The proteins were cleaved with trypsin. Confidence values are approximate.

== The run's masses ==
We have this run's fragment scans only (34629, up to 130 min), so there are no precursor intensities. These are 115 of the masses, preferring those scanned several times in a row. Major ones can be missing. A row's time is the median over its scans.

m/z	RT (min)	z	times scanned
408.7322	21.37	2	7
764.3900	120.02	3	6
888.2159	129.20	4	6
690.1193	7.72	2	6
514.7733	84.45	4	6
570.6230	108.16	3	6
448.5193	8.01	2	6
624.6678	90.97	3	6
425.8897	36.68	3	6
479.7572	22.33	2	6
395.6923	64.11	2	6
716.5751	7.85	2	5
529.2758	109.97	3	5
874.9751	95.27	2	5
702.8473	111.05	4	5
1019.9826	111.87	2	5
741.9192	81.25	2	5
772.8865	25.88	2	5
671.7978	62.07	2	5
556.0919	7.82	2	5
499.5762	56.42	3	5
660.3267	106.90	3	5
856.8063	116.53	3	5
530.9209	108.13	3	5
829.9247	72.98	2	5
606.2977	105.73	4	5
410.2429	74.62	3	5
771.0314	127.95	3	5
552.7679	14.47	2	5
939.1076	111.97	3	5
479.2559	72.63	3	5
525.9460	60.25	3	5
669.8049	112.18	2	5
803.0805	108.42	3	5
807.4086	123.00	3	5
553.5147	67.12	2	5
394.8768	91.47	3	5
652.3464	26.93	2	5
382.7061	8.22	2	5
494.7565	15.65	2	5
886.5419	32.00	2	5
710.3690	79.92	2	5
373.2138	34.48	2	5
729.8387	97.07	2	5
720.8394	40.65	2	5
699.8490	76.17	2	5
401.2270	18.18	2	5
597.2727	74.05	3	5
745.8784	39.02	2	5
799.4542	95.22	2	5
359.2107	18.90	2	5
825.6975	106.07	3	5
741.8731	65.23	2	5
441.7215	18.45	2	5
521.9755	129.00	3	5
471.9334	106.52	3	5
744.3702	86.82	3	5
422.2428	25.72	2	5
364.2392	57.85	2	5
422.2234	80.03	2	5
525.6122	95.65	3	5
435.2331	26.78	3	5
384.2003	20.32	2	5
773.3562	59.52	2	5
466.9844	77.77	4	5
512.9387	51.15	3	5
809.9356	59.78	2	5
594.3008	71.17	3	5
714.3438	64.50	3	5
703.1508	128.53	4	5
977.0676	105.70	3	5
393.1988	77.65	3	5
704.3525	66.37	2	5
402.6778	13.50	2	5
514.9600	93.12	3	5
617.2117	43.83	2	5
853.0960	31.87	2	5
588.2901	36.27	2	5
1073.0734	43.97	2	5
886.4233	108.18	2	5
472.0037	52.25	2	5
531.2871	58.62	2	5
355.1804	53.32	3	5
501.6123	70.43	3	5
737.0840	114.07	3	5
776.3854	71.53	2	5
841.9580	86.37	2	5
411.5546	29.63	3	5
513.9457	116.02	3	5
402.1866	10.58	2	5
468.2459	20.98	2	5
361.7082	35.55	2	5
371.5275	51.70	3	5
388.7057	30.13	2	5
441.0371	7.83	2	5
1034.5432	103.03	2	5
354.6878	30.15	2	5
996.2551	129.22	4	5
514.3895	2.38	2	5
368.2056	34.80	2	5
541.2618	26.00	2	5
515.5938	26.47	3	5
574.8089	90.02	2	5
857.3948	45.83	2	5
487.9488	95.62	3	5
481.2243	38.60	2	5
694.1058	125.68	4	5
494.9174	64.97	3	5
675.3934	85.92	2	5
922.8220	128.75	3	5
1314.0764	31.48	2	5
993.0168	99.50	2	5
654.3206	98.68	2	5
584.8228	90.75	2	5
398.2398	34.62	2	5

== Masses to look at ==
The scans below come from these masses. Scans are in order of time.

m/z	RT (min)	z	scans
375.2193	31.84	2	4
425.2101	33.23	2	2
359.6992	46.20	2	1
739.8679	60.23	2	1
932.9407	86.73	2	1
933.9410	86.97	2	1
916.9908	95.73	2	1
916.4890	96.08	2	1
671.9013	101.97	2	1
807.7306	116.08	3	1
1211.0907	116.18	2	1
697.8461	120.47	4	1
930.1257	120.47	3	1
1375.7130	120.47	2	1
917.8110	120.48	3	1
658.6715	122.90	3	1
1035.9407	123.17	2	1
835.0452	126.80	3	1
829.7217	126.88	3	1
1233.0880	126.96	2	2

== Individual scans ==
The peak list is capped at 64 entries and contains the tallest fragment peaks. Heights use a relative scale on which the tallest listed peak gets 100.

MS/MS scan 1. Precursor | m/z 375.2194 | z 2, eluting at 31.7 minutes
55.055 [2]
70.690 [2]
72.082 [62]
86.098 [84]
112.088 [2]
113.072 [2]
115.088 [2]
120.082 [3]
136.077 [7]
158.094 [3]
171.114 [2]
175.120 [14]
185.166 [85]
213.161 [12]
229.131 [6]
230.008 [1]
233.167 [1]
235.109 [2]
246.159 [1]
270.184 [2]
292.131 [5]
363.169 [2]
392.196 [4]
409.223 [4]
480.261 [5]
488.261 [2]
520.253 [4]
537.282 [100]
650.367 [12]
First choice: VIGAYAR
Probability correct: 99%
Labelled peaks:
- V immonium, 72.082
- L/I immonium, 86.098
- R-NH3 immonium, 112.088
- Y immonium, 136.077
- y1-NH3, 158.094
- int(IG), 171.114
- y1, 175.120
- a2, 185.166
- b2, 213.161
- y2-NH3, 229.131
- int(AY), 235.109
- y2, 246.159
- b3, 270.184
- int(GAY), 292.131
- int(GAYA), 363.169
- y3-NH3, 392.196
- y3, 409.223
- y4, 480.261
- y5-NH3, 520.253
- y5, 537.282
- y6, 650.367

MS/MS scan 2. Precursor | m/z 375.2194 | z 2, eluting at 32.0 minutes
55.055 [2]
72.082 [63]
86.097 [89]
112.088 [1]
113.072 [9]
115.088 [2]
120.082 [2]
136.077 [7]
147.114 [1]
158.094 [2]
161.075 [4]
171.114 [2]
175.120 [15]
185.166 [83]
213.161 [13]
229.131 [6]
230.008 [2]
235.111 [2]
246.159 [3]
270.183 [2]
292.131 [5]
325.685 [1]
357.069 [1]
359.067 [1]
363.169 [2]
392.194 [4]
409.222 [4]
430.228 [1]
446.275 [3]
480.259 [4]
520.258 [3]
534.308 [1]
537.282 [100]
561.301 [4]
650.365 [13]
The same precursor as scan 1 and at about the same time. Shared peaks include that scan's b2, b3, y1, y2, y3, y4, y5 and y6.
First choice: VIGAYAR
Probability correct: 99%
Labelled peaks:
- V immonium, 72.082
- L/I immonium, 86.097
- R-NH3 immonium, 112.088
- Y immonium, 136.077
- y1-NH3, 158.094
- int(IG), 171.114
- y1, 175.120
- a2, 185.166
- b2, 213.161
- y2-NH3, 229.131
- int(AY), 235.111
- y2, 246.159
- b3, 270.183
- int(GAY), 292.131
- y6^2+, 325.685
- int(GAYA), 363.169
- y3-NH3, 392.194
- y3, 409.222
- y4, 480.259
- y5-NH3, 520.258
- y5, 537.282
- y6, 650.365

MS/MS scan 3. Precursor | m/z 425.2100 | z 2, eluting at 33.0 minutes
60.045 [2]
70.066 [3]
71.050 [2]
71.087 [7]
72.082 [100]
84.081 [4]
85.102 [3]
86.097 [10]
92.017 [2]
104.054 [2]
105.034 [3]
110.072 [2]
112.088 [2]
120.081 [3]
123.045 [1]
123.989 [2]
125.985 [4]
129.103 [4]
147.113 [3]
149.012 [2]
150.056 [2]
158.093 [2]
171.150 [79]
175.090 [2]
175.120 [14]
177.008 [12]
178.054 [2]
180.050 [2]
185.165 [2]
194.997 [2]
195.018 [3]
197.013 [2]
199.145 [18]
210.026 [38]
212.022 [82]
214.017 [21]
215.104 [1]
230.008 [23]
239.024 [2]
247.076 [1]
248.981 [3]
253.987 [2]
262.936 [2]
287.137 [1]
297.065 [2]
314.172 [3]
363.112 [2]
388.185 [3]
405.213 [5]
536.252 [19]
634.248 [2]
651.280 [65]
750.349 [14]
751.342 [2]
First choice: VVDMTER
Probability correct: 99%
Labelled peaks:
- V immonium, 72.082
- M immonium, 104.054
- R-NH3 immonium, 112.088
- y1-NH3, 158.093
- a2, 171.150
- y1, 175.120
- b2, 199.145
- int(VD), 215.104
- int(DM), 247.076
- y2-NH3, 287.137
- b3, 314.172
- y3-NH3, 388.185
- y3, 405.213
- y4, 536.252
- y5-NH3, 634.248
- y5, 651.280
- y6, 750.349

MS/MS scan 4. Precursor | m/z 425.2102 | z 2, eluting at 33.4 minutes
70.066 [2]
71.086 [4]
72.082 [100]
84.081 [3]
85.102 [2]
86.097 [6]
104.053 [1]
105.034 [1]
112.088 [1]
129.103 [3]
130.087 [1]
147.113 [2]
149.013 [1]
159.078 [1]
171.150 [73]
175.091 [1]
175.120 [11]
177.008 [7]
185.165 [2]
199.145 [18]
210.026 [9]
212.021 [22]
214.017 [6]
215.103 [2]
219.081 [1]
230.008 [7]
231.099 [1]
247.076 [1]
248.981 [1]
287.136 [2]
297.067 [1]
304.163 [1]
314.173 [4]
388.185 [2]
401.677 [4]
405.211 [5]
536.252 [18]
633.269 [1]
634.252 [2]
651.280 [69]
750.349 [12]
Same precursor as scan 3 and at about the same time. The peaks in common include that scan's b2, b3, y1, y3, y4, y5 and y6.
First choice: VVDMTER
Probability correct: 99%
Labelled peaks:
- V immonium, 72.082
- M immonium, 104.053
- R-NH3 immonium, 112.088
- a2, 171.150
- y1, 175.120
- b2, 199.145
- int(VD), 215.103
- int(DM-CO), 219.081
- int(TE), 231.099
- int(DM), 247.076
- y2-NH3, 287.136
- y2, 304.163
- b3, 314.173
- y3-NH3, 388.185
- y3, 405.211
- y4, 536.252
- y5-H2O, 633.269
- y5-NH3, 634.252
- y5, 651.280
- y6, 750.349

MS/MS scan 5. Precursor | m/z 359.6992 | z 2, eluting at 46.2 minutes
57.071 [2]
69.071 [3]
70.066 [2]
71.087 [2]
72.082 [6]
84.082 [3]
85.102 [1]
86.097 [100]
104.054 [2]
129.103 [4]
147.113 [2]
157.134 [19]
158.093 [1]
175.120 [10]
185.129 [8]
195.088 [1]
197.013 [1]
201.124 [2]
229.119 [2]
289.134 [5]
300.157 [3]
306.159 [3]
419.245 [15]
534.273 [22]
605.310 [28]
First choice: LANAAMK
Probability correct: 30%
Labelled peaks:
- K-NH3 immonium, 84.082
- L/I immonium, 86.097
- M immonium, 104.054
- y1-H2O, 129.103
- y1, 147.113
- a2, 157.134
- b2, 185.129
- y5, 534.273
- y6, 605.310

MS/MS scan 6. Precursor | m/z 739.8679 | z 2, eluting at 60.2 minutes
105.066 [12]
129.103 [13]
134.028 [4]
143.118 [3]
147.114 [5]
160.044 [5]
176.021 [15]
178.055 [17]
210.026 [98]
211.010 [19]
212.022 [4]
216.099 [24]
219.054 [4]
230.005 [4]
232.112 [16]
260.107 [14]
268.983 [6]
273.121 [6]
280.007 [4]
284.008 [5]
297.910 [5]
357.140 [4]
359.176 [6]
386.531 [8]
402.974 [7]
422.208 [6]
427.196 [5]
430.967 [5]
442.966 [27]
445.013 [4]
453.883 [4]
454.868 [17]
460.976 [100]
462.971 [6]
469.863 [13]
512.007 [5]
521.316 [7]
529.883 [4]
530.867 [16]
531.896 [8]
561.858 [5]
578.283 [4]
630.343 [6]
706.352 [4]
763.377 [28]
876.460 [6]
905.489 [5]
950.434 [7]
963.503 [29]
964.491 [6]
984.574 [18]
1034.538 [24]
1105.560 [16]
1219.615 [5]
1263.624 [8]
First choice: SQGTAASLGGNISGMK
Probability correct: 99%
Labelled peaks:
- y1-H2O, 129.103
- y1, 147.114
- b2, 216.099
- b3, 273.121
- b4-NH3, 357.140
- y4, 422.208
- b5-H2O, 427.196
- y7, 706.352
- y8, 763.377
- y9, 876.460
- y10, 963.503
- y11, 1034.538
- y12, 1105.560
- y14, 1263.624

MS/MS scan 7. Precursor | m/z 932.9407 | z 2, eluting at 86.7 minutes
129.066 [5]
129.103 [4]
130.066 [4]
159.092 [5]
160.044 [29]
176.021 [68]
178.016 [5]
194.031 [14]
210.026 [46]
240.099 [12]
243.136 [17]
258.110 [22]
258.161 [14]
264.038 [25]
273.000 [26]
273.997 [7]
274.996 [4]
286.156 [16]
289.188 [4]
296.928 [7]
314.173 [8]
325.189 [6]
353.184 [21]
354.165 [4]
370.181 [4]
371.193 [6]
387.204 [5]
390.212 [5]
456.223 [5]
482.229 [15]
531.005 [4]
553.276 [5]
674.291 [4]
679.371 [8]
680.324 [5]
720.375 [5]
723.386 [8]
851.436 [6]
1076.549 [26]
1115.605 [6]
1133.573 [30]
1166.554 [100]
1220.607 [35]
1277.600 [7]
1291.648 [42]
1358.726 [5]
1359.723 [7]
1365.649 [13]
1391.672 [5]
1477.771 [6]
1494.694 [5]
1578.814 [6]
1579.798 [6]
First choice: EQLEAQPAYDASSWAAK
Probability correct: 90%
Labelled peaks:
- y1-H2O, 129.103
- W immonium, 159.092
- b2-H2O, 240.099
- b2, 258.110
- y3, 289.188
- int(LEA), 314.173
- b3-H2O, 353.184
- b3-NH3, 354.165
- b3, 371.193
- b4-H2O, 482.229
- y7, 720.375
- y11, 1166.554
- y13, 1365.649
- y14, 1494.694

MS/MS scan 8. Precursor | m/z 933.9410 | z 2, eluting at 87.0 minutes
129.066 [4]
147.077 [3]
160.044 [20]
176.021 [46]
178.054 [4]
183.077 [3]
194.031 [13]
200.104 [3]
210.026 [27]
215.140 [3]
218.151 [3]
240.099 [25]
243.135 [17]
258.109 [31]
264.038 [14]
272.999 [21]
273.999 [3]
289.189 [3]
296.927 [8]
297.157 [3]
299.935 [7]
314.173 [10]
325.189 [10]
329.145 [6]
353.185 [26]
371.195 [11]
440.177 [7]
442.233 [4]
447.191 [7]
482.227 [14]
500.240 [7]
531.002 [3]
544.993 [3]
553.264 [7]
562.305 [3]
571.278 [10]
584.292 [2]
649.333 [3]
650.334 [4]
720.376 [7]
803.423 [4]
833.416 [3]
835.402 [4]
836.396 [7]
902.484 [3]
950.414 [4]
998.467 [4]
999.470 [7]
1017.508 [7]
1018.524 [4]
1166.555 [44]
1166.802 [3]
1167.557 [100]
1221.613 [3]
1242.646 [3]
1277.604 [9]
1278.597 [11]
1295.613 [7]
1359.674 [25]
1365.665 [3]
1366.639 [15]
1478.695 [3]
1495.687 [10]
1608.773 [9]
First choice: EQLEAQ[Deamidated]PAYDASSWAAK picked at isotope +1
Probability correct: 90%
Labelled peaks:
- y2, 218.151
- b2-H2O, 240.099
- b2, 258.109
- y3, 289.189
- int(LEA), 314.173
- b3-H2O, 353.185
- b3, 371.195
- int(QLEA), 442.233
- int(PAYD), 447.191
- b4-H2O, 482.227
- b4, 500.240
- b5-H2O, 553.264
- y5, 562.305
- b5, 571.278
- y6, 649.333
- y6 M+1, 650.334
- y7, 720.376
- y8, 835.402
- y9, 998.467
- y9 M+1, 999.470
- y11, 1166.555
- y11 M+1, 1167.557
- y12-H2O, 1277.604
- y12-H2O M+1, 1278.597
- y12, 1295.613
- y13, 1366.639
- y14, 1495.687
- y15, 1608.773

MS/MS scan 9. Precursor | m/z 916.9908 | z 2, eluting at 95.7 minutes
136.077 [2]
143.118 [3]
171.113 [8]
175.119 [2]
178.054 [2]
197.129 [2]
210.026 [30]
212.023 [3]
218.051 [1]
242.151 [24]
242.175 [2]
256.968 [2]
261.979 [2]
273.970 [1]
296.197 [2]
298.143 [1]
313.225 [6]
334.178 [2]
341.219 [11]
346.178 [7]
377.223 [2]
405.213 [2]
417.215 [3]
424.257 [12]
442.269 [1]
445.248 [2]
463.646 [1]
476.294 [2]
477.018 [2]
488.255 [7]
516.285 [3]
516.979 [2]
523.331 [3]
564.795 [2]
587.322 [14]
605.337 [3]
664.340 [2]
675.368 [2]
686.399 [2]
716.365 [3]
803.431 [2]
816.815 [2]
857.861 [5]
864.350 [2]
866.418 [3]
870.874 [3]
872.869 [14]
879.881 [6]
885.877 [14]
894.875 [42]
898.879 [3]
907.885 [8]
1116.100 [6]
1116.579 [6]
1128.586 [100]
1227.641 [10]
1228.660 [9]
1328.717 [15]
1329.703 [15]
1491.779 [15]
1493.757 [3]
First choice: VAAVYTVPVEQQWVSR picked at isotope +1
Probability correct: 99%
Labelled peaks:
- Y immonium, 136.077
- a2, 143.118
- b2, 171.113
- y1, 175.119
- int(VP), 197.129
- b3, 242.151
- int(VPV), 296.197
- a4, 313.225
- int(AVY), 334.178
- b4, 341.219
- int(AAVY), 405.213
- y9^2+, 564.795
- b6-H2O, 587.322
- b6, 605.337
- y5, 675.368
- b7-H2O, 686.399
- y6, 803.431
- y9, 1128.586
- y10, 1227.641
- y11, 1328.717
- y12, 1491.779

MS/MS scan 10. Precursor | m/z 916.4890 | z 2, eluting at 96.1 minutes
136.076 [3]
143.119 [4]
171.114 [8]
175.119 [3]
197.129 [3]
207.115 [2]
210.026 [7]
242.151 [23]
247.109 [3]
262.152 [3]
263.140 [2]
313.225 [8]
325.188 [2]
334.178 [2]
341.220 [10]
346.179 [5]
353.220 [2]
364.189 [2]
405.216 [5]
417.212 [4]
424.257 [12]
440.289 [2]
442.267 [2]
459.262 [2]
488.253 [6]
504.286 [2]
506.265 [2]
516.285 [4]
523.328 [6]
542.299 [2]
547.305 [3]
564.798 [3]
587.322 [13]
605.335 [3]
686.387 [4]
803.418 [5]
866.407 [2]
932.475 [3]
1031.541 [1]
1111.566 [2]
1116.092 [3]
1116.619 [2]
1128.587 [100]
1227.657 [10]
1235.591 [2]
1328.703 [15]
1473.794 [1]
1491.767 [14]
First choice: VAAVYTVPVEQQWVSR
Probability correct: 99%
Labelled peaks:
- Y immonium, 136.076
- a2, 143.119
- b2, 171.114
- y1, 175.119
- int(VP), 197.129
- b3, 242.151
- y2, 262.152
- int(VY), 263.140
- a4, 313.225
- int(AVY), 334.178
- b4, 341.220
- int(VYT-H2O), 346.179
- int(VYT), 364.189
- int(AAVY), 405.216
- b5, 504.286
- y4, 547.305
- y9^2+, 564.798
- b6-H2O, 587.322
- b6, 605.335
- b7-H2O, 686.387
- y6, 803.418
- y7, 932.475
- y8, 1031.541
- y9-NH3, 1111.566
- y9, 1128.587
- y10, 1227.657
- y11, 1328.703
- y12, 1491.767

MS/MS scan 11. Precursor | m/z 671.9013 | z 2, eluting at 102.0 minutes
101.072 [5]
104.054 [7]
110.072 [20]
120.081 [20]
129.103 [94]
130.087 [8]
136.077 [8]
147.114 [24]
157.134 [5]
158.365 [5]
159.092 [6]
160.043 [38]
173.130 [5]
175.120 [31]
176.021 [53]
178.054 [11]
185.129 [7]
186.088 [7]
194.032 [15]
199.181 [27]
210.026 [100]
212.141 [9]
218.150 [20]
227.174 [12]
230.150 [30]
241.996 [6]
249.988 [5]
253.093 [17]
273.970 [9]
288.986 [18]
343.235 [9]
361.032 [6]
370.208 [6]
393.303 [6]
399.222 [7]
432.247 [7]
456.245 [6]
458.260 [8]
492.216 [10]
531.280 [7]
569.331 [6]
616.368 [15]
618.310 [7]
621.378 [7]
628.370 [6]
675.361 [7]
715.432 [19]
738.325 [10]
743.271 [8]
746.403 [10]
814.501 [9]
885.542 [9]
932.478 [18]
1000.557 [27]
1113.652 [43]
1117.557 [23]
First choice: TKLDAVVALVDAK
Probability correct: 99%
Labelled peaks:
- y1-H2O, 129.103
- y1-NH3, 130.087
- y1, 147.114
- b2-H2O, 212.141
- y2, 218.150
- b2, 230.150
- b3, 343.235
- int(LDAV), 399.222
- y4, 432.247
- b4, 458.260
- y6, 616.368
- y12^2+, 621.378
- b6, 628.370
- y7, 715.432
- y8, 814.501
- y9, 885.542
- y10, 1000.557
- y11, 1113.652

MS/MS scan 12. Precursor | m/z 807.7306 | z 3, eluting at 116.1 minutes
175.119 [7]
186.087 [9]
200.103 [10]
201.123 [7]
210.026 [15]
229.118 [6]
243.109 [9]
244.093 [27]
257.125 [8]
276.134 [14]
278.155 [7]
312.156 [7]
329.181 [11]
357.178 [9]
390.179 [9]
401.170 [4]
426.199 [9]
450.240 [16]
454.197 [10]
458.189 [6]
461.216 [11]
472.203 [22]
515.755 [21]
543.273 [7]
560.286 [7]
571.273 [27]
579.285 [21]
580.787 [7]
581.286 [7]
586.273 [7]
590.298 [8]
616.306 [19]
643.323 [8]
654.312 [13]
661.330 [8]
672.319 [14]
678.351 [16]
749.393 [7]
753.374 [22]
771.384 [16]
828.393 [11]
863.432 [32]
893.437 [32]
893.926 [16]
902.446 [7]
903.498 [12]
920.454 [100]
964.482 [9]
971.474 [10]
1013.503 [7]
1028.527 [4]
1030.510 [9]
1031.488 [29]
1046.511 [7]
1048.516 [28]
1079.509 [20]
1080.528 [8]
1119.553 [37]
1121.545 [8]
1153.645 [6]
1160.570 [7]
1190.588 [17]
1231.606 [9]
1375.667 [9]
First choice: AGDLDVTVFQNAAAQGGGAVETAMK
Probability correct: 99%
Labelled peaks:
- int(NA), 186.087
- int(AQ), 200.103
- int(VT), 201.123
- int(DL), 229.118
- int(QN), 243.109
- b3, 244.093
- int(NAA), 257.125
- int(FQ), 276.134
- y2, 278.155
- a4, 329.181
- b4, 357.178
- int(FQN), 390.179
- int(GDLD), 401.170
- y4, 450.240
- b5-H2O, 454.197
- int(FQNA), 461.216
- b5, 472.203
- y11-H2O^2+, 515.755
- y12^2+, 560.286
- b6, 571.273
- y5, 579.285
- b7-H2O, 654.312
- y6-NH3, 661.330
- b7, 672.319
- y6, 678.351
- y7, 749.393
- b8-H2O, 753.374
- b8, 771.384
- y9, 863.432
- y10-H2O, 902.446
- y10, 920.454
- y11-H2O, 1030.510
- y11-NH3, 1031.488
- b10, 1046.511
- y11, 1048.516
- y22-H2O^2+, 1080.528
- y12, 1119.553
- b11, 1160.570
- y13, 1190.588
- b12, 1231.606
- y15, 1375.667

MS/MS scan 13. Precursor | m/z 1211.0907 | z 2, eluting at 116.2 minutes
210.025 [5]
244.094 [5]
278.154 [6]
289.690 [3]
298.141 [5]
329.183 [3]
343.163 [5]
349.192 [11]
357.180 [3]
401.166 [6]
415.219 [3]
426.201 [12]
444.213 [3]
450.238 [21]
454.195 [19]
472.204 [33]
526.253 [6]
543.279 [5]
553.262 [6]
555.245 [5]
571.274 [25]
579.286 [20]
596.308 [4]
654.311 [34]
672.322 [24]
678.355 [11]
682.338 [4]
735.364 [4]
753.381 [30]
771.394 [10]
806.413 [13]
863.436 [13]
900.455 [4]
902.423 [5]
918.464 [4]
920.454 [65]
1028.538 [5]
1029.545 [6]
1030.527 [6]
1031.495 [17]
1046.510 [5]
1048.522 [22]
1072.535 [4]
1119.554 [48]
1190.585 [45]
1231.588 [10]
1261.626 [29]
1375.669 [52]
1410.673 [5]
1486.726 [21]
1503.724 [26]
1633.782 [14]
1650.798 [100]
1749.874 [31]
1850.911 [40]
The same neutral mass as scan 12, at another charge and at about the same time. Recurring here: scan 12's y5, y6, y9, y10, y11, y12, y13 and y15.
First choice: AGDLDVTVFQNAAAQGGGAVETAMK
Probability correct: 99%
Labelled peaks:
- b3, 244.094
- y2, 278.154
- a4, 329.183
- y3, 349.192
- b4, 357.180
- int(GDLD), 401.166
- int(DVTV), 415.219
- a5, 444.213
- y4, 450.238
- b5-H2O, 454.195
- b5, 472.204
- a6, 543.279
- b6-H2O, 553.262
- b6, 571.274
- y5, 579.286
- b7-H2O, 654.311
- b7, 672.322
- y6, 678.355
- b8-H2O, 753.381
- b8, 771.394
- y8, 806.413
- y9, 863.436
- b9-H2O, 900.455
- b9, 918.464
- y10, 920.454
- y11-NH3, 1031.495
- b10, 1046.510
- y11, 1048.522
- y12, 1119.554
- y13, 1190.585
- b12, 1231.588
- y14, 1261.626
- y15, 1375.669
- y16, 1503.724
- y17-NH3, 1633.782
- y17, 1650.798
- y18, 1749.874
- y19, 1850.911

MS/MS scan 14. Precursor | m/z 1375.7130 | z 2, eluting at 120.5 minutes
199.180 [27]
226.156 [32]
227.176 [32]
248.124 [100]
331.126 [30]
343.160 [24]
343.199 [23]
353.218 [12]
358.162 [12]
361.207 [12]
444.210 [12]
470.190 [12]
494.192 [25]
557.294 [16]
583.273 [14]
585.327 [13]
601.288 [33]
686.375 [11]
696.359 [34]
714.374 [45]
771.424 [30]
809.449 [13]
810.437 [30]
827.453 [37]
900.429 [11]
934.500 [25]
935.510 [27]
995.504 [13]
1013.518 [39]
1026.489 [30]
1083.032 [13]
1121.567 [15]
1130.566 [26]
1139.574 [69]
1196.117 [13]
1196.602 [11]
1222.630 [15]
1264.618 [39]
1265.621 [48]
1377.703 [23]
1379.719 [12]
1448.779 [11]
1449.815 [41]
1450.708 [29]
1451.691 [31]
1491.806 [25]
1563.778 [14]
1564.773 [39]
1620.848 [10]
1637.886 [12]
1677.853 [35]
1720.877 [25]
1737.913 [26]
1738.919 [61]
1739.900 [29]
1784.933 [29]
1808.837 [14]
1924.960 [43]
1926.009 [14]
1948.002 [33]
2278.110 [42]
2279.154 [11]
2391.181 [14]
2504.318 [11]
First choice: LIGSVDEIGEPKPISTFYTNDLLTQ
Probability correct: 90%
Labelled peaks:
- a2, 199.180
- b2, 227.176
- y2, 248.124
- int(TND), 331.126
- int(NDL), 343.160
- y3-H2O, 343.199
- b4-H2O, 353.218
- int(DEI), 358.162
- y3, 361.207
- int(TNDL), 444.210
- int(YTND), 494.192
- b6, 585.327
- a7, 686.375
- b7-H2O, 696.359
- b7, 714.374
- b8-H2O, 809.449
- b16-NH3^2+, 810.437
- b8, 827.453
- b10-H2O, 995.504
- b10, 1013.518
- b21-NH3^2+, 1130.566
- y15-NH3, 1720.877
- y15, 1737.913

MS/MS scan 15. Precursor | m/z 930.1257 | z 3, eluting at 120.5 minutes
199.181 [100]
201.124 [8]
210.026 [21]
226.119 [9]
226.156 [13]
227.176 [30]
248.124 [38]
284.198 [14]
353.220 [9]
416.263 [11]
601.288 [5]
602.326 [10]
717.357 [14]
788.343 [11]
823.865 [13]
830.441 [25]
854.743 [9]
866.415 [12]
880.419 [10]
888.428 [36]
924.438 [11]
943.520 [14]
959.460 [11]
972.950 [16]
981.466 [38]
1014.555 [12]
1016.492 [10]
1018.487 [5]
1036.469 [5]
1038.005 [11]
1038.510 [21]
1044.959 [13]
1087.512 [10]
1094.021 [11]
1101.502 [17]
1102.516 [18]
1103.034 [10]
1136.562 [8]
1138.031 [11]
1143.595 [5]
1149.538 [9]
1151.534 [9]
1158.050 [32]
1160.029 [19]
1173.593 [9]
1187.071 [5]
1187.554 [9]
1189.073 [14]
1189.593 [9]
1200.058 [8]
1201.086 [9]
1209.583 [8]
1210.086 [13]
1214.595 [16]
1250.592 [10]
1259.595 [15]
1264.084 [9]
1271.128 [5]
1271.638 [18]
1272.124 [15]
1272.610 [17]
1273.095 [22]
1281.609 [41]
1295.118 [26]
First choice: LIGSVDEIGEPKPISTFYTNDLLTQ and a calcium ion in place of two protons (+37.947 Da), position not fixed by the fragments
Probability correct: 40%
Labelled peaks:
- a2, 199.181
- int(IS), 201.124
- int(PK), 226.156
- b2, 227.176
- y2, 248.124
- b3, 284.198
- b4-H2O, 353.220
- y23^3+, 854.743
- y15^2+, 888.428
- parent-NH3^3+, 924.438
- y17-NH3^2+, 972.950
- y17^2+, 981.466
- y18^2+, 1038.005
- y18^2+ M+1, 1038.510
- y19-NH3^2+, 1094.021
- y19^2+, 1102.516
- b21-NH3^2+, 1149.538
- y20-NH3^2+, 1151.534
- b21^2+, 1158.050
- y20^2+, 1160.029
- y21^2+, 1209.583
- y21^2+ M+1, 1210.086
- b22^2+, 1214.595
- b23^2+, 1271.128
- y23-H2O^2+, 1272.610
- y23-NH3^2+, 1273.095
- y23^2+, 1281.609

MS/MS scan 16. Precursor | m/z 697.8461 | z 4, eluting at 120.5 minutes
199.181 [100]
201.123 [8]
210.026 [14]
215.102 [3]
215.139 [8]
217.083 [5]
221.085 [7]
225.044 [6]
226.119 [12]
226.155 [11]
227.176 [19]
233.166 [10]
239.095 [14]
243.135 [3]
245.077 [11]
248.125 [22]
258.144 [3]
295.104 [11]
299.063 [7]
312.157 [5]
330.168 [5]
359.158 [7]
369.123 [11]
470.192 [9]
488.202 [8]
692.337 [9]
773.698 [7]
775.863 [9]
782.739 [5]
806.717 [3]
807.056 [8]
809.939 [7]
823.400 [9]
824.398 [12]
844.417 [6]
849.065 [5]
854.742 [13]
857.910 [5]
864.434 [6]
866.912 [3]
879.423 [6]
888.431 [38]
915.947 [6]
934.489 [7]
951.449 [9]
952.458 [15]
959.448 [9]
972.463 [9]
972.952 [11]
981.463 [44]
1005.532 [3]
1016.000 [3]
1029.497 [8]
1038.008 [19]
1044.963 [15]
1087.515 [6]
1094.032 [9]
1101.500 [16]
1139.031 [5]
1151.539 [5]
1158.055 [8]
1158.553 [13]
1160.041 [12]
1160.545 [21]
First choice: LIGSVDEIGEPKPISTFYTNDLLTQ plus a calcium ion in place of two protons (+37.947 Da), site not determined
Probability correct: 40%
Labelled peaks:
- a2, 199.181
- int(IS), 201.123
- int(VD), 215.102
- int(LT), 215.139
- int(DE-CO), 217.083
- int(PK), 226.155
- b2, 227.176
- int(EI), 243.135
- int(DE), 245.077
- y2, 248.125
- int(IGS), 258.144
- int(GSVD), 359.158
- b16-H2O^2+, 809.939
- y15-H2O^2+, 879.423
- y15^2+, 888.431
- y17-H2O^2+, 972.463
- y17-NH3^2+, 972.952
- y17^2+, 981.463
- y18-NH3^2+, 1029.497
- y18^2+, 1038.008
- y20-NH3^2+, 1151.539
- b21^2+, 1158.055
- b21^2+ M+1, 1158.553
- y20^2+, 1160.041
- y20^2+ M+1, 1160.545

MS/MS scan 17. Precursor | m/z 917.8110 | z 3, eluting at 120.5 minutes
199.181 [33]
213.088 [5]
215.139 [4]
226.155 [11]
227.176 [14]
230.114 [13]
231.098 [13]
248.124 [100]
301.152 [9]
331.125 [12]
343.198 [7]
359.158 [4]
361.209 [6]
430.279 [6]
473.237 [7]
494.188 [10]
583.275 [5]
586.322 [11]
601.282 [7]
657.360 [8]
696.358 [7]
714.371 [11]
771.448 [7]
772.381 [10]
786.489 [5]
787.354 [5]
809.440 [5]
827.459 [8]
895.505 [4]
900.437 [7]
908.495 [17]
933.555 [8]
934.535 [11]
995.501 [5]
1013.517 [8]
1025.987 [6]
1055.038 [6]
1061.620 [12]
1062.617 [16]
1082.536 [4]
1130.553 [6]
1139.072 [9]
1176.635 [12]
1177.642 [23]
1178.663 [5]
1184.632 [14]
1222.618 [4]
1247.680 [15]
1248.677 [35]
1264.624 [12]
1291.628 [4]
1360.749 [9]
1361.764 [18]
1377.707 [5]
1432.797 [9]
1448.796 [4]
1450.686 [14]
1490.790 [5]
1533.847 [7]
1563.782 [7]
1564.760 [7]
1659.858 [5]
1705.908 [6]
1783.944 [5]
First choice: LIGSVDEIGEPKPISTFYTNDLLTQ picked at isotope +1
Probability correct: 90%
Labelled peaks:
- a2, 199.181
- b2, 227.176
- y2-H2O, 230.114
- y2-NH3, 231.098
- y2, 248.124
- int(TND), 331.125
- y3-H2O, 343.198
- int(GSVD), 359.158
- y3, 361.209
- int(YTND), 494.188
- b7-H2O, 696.358
- b7, 714.371
- b8-H2O, 809.440
- b8, 827.459
- b10-H2O, 995.501
- b10, 1013.517
- b21-NH3^2+, 1130.553
- b21^2+, 1139.072
- b14, 1448.796
- b17, 1783.944

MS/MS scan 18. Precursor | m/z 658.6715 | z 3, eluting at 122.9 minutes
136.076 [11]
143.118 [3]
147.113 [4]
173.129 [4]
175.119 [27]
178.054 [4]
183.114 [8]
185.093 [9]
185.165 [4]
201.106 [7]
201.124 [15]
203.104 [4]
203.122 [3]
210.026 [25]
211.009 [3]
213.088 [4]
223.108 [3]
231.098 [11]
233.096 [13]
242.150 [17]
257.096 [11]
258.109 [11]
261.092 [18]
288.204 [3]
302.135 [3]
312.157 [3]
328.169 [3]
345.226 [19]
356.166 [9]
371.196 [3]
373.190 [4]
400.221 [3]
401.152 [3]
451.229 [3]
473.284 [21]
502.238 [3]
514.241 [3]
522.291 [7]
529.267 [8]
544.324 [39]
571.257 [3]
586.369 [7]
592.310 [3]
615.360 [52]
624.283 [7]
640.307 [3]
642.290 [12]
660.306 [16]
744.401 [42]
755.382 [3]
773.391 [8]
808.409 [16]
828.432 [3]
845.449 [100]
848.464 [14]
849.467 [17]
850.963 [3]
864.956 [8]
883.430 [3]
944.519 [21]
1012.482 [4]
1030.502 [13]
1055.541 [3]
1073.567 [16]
First choice: EMIQSALQEVTEAAQGLR
Probability correct: 99%
Labelled peaks:
- int(VT-CO), 173.129
- y1, 175.119
- int(VT-H2O), 183.114
- int(VT), 201.124
- int(TE-CO), 203.104
- int(TE-H2O), 213.088
- int(TE), 231.098
- a2, 233.096
- int(IQ), 242.150
- int(QE), 258.109
- b2, 261.092
- y2, 288.204
- int(TEA), 302.135
- y3, 345.226
- b3-H2O, 356.166
- int(LQE), 371.196
- int(MIQ), 373.190
- int(IQSA), 400.221
- y4, 473.284
- b4, 502.238
- y5, 544.324
- b5-H2O, 571.257
- y11-H2O^2+, 592.310
- y6, 615.360
- b6-H2O, 642.290
- b6, 660.306
- y7, 744.401
- b7-H2O, 755.382
- b7, 773.391
- y8-NH3, 828.432
- y8, 845.449
- y16-H2O^2+, 848.464
- b8-H2O, 883.430
- y9, 944.519
- b9-H2O, 1012.482
- b9, 1030.502
- y10-H2O, 1055.541
- y10, 1073.567

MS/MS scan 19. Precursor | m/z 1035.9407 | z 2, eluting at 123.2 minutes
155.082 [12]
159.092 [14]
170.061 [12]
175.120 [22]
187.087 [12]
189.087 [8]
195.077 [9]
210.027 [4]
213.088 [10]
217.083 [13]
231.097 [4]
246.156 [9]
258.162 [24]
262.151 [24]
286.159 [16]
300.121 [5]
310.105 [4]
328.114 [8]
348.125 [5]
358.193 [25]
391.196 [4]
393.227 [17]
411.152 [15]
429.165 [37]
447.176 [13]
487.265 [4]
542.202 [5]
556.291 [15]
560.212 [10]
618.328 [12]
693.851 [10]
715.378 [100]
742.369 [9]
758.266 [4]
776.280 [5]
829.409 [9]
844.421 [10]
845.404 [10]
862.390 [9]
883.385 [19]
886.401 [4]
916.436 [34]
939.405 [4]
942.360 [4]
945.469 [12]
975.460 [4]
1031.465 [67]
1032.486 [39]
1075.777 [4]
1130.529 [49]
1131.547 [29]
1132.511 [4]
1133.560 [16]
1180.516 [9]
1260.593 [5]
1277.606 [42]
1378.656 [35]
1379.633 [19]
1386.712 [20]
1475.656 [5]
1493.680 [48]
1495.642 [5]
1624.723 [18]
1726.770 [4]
First choice: ETDTMDTFVDSSWYFAR
Probability correct: 99%
Labelled peaks:
- W immonium, 159.092
- y1, 175.120
- int(TD-CO), 189.087
- b2-H2O, 213.088
- int(TD), 217.083
- b2, 231.097
- y2, 246.156
- b3-H2O, 328.114
- int(DTM), 348.125
- y3, 393.227
- b4-H2O, 429.165
- b4, 447.176
- y4, 556.291
- b5-H2O, 560.212
- y5, 742.369
- b7-H2O, 776.280
- y6, 829.409
- y7, 916.436
- y8, 1031.465
- y9, 1130.529
- y10-NH3, 1260.593
- y10, 1277.606
- y11, 1378.656
- y12-H2O, 1475.656
- y12, 1493.680
- y13, 1624.723

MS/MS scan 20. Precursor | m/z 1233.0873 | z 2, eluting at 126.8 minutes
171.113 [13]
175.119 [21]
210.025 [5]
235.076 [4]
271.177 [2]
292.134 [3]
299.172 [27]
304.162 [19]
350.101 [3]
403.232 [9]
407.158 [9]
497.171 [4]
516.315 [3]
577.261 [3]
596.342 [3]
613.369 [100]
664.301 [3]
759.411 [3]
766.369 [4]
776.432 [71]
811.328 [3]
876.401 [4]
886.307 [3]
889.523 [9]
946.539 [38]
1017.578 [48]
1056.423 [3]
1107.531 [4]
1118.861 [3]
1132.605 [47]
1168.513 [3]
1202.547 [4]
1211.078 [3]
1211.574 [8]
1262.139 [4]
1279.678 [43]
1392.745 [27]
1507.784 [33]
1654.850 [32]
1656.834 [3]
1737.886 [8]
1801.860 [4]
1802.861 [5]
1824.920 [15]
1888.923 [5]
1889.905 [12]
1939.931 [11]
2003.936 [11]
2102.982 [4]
First choice: GLQYDSM[Oxidation]FDLFDAGIYPLVER
Probability correct: 99%
Labelled peaks:
- b2, 171.113
- y1, 175.119
- int(SM[Oxidation]), 235.076
- a3, 271.177
- b3, 299.172
- y2, 304.162
- int(DSM[Oxidation]), 350.101
- y3, 403.232
- int(QYD), 407.158
- int(DSM[Oxidation]F), 497.171
- y4, 516.315
- b5, 577.261
- y5-NH3, 596.342
- y5, 613.369
- b6, 664.301
- y6-NH3, 759.411
- y6, 776.432
- b7, 811.328
- y7, 889.523
- y8, 946.539
- y9, 1017.578
- y10, 1132.605
- b10-H2O, 1168.513
- y11, 1279.678
- y12, 1392.745
- y13, 1507.784
- y14, 1654.850
- y15-CH4SO, 1737.886
- y16-CH4SO, 1824.920
- y16, 1888.923
- y17, 2003.936

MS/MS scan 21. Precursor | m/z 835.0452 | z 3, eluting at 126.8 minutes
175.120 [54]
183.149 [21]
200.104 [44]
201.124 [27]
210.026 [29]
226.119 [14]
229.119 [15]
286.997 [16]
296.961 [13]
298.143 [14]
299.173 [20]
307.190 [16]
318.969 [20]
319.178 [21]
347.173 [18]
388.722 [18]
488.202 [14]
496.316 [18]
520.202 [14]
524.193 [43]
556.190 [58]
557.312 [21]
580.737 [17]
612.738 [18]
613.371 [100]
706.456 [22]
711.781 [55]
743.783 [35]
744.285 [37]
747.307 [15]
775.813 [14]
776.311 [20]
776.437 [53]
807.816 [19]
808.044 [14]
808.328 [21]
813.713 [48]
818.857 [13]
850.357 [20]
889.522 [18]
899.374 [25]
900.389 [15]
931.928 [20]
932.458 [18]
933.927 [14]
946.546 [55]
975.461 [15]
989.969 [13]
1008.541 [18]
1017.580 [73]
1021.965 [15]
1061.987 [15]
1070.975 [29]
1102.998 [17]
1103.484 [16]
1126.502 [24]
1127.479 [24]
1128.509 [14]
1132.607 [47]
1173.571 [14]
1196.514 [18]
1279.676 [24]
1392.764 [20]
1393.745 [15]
Against scan 20, this peptide measures about 37.95 Da heavier. Shared peaks include scan 20's y5, y6, y7, y8, y9, y10, y11 and y12.
First choice: GLQYDSM[Oxidation]FDLFDAGIYPLVER and a calcium ion in place of two protons (+37.947 Da), position not fixed by the fragments
Probability correct: 90%
Labelled peaks:
- y1, 175.120
- b3, 299.173
- y5^2+, 307.190
- y6^2+, 388.722
- y5, 613.371
- y6, 776.437
- parent-CH4SO^3+, 813.713
- y7, 889.522
- y8, 946.546
- y9, 1017.580
- y18^2+, 1102.998
- y10, 1132.607
- y11, 1279.676
- y12, 1392.764

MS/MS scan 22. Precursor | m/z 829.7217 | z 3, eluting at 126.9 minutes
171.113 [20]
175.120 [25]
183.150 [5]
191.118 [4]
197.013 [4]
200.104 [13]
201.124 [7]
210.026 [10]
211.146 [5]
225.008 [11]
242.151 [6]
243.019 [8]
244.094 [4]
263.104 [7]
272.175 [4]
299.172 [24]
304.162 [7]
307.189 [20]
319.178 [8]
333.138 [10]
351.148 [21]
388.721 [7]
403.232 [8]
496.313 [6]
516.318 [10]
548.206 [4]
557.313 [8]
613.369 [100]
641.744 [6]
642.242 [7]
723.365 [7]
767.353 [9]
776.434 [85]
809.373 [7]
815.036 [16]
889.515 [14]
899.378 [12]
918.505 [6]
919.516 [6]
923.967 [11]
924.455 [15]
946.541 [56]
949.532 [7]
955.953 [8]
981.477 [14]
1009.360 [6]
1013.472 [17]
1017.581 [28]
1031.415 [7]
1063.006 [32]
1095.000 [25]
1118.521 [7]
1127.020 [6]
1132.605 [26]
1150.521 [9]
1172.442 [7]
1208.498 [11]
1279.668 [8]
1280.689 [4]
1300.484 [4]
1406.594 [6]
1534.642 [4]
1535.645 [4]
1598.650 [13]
Compared with scan 20, the neutral mass is about 21.98 Da heavier. Recurring here: that scan's y4, y5, y6, y7, y8, y9, y10 and y11.
First choice: GLQYDSM[Oxidation]FDLFDAGIYPLVER with a sodium ion in place of a proton (+21.982 Da) (unlocalised)
Probability correct: 90%
Labelled peaks:
- b2, 171.113
- y1, 175.120
- int(PL-CO), 183.150
- int(PL), 211.146
- int(LQ), 242.151
- int(DAG), 244.094
- int(FD), 263.104
- b3, 299.172
- y2, 304.162
- y5^2+, 307.189
- y6^2+, 388.721
- y3, 403.232
- y4, 516.318
- y5, 613.369
- y6, 776.434
- y7, 889.515
- y8, 946.541
- y16^2+, 955.953
- y17-CH4SO^2+, 981.477
- y17^2+, 1013.472
- y9, 1017.581
- b9-CH4SO, 1031.415
- y18-CH4SO^2+, 1063.006
- y18^2+, 1095.000
- y10, 1132.605
- y19-NH3^2+, 1150.521
- b10, 1208.498
- y11, 1279.668
- b12-CH4SO, 1406.594
- b14, 1598.650

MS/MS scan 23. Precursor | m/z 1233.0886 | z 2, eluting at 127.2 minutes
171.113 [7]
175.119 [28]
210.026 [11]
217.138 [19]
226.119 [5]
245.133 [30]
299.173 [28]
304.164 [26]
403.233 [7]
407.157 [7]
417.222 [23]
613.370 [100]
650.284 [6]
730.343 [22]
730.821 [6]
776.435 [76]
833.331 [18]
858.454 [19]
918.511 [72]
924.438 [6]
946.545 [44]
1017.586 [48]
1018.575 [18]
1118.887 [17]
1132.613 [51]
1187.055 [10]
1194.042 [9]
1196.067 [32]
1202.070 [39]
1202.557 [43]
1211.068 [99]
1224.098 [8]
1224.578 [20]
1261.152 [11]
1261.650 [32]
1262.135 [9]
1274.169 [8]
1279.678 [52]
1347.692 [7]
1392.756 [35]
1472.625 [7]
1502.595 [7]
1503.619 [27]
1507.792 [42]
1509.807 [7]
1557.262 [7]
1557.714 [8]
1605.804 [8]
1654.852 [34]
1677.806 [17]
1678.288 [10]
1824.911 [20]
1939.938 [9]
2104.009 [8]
Same precursor as scan 20 and at about the same time. Recurring here: that scan's y6, y8, y9, y10, y11, y12, y13 and y14.
First choice: GLQYDSM[Oxidation]FDLFDAGIYPLVER
Probability correct: 99%
Labelled peaks:
- b2, 171.113
- y1, 175.119
- b3, 299.173
- y2, 304.164
- y3, 403.233
- int(QYD), 407.157
- y5, 613.370
- y6, 776.435
- y8, 946.545
- y9, 1017.586
- y10, 1132.613
- y20-NH3^2+, 1196.067
- parent-H2O^2+, 1224.098
- parent-NH3^2+, 1224.578
- y11-H2O, 1261.650
- y11, 1279.678
- y12, 1392.756
- y13, 1507.792
- y14, 1654.852

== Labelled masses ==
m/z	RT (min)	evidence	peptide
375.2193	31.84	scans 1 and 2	VIGAYAR
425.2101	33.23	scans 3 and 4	VVDMTER
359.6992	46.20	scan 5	LANAAMK (only a guess)
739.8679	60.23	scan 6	SQGTAASLGGNISGMK
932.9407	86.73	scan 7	EQLEAQPAYDASSWAAK
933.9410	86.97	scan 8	EQLEAQ[Deamidated]PAYDASSWAAK picked at isotope +1
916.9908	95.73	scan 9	VAAVYTVPVEQQWVSR picked at isotope +1
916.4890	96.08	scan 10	VAAVYTVPVEQQWVSR
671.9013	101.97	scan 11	TKLDAVVALVDAK
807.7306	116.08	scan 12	AGDLDVTVFQNAAAQGGGAVETAMK
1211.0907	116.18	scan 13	AGDLDVTVFQNAAAQGGGAVETAMK
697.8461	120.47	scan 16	LIGSVDEIGEPKPISTFYTNDLLTQ with a calcium ion in place of two protons (+37.947 Da); the site is not settled (only a guess)
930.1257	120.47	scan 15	LIGSVDEIGEPKPISTFYTNDLLTQ with a calcium ion in place of two protons (+37.947 Da); the site is not settled (only a guess)
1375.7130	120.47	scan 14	LIGSVDEIGEPKPISTFYTNDLLTQ
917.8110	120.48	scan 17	LIGSVDEIGEPKPISTFYTNDLLTQ picked at isotope +1
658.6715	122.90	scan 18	EMIQSALQEVTEAAQGLR
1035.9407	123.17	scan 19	ETDTMDTFVDSSWYFAR
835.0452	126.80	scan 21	GLQYDSM[Oxidation]FDLFDAGIYPLVER, carrying a calcium ion in place of two protons (+37.947 Da) at an undetermined site
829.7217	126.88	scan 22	GLQYDSM[Oxidation]FDLFDAGIYPLVER plus a sodium ion in place of a proton (+21.982 Da), site not determined
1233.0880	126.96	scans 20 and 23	GLQYDSM[Oxidation]FDLFDAGIYPLVER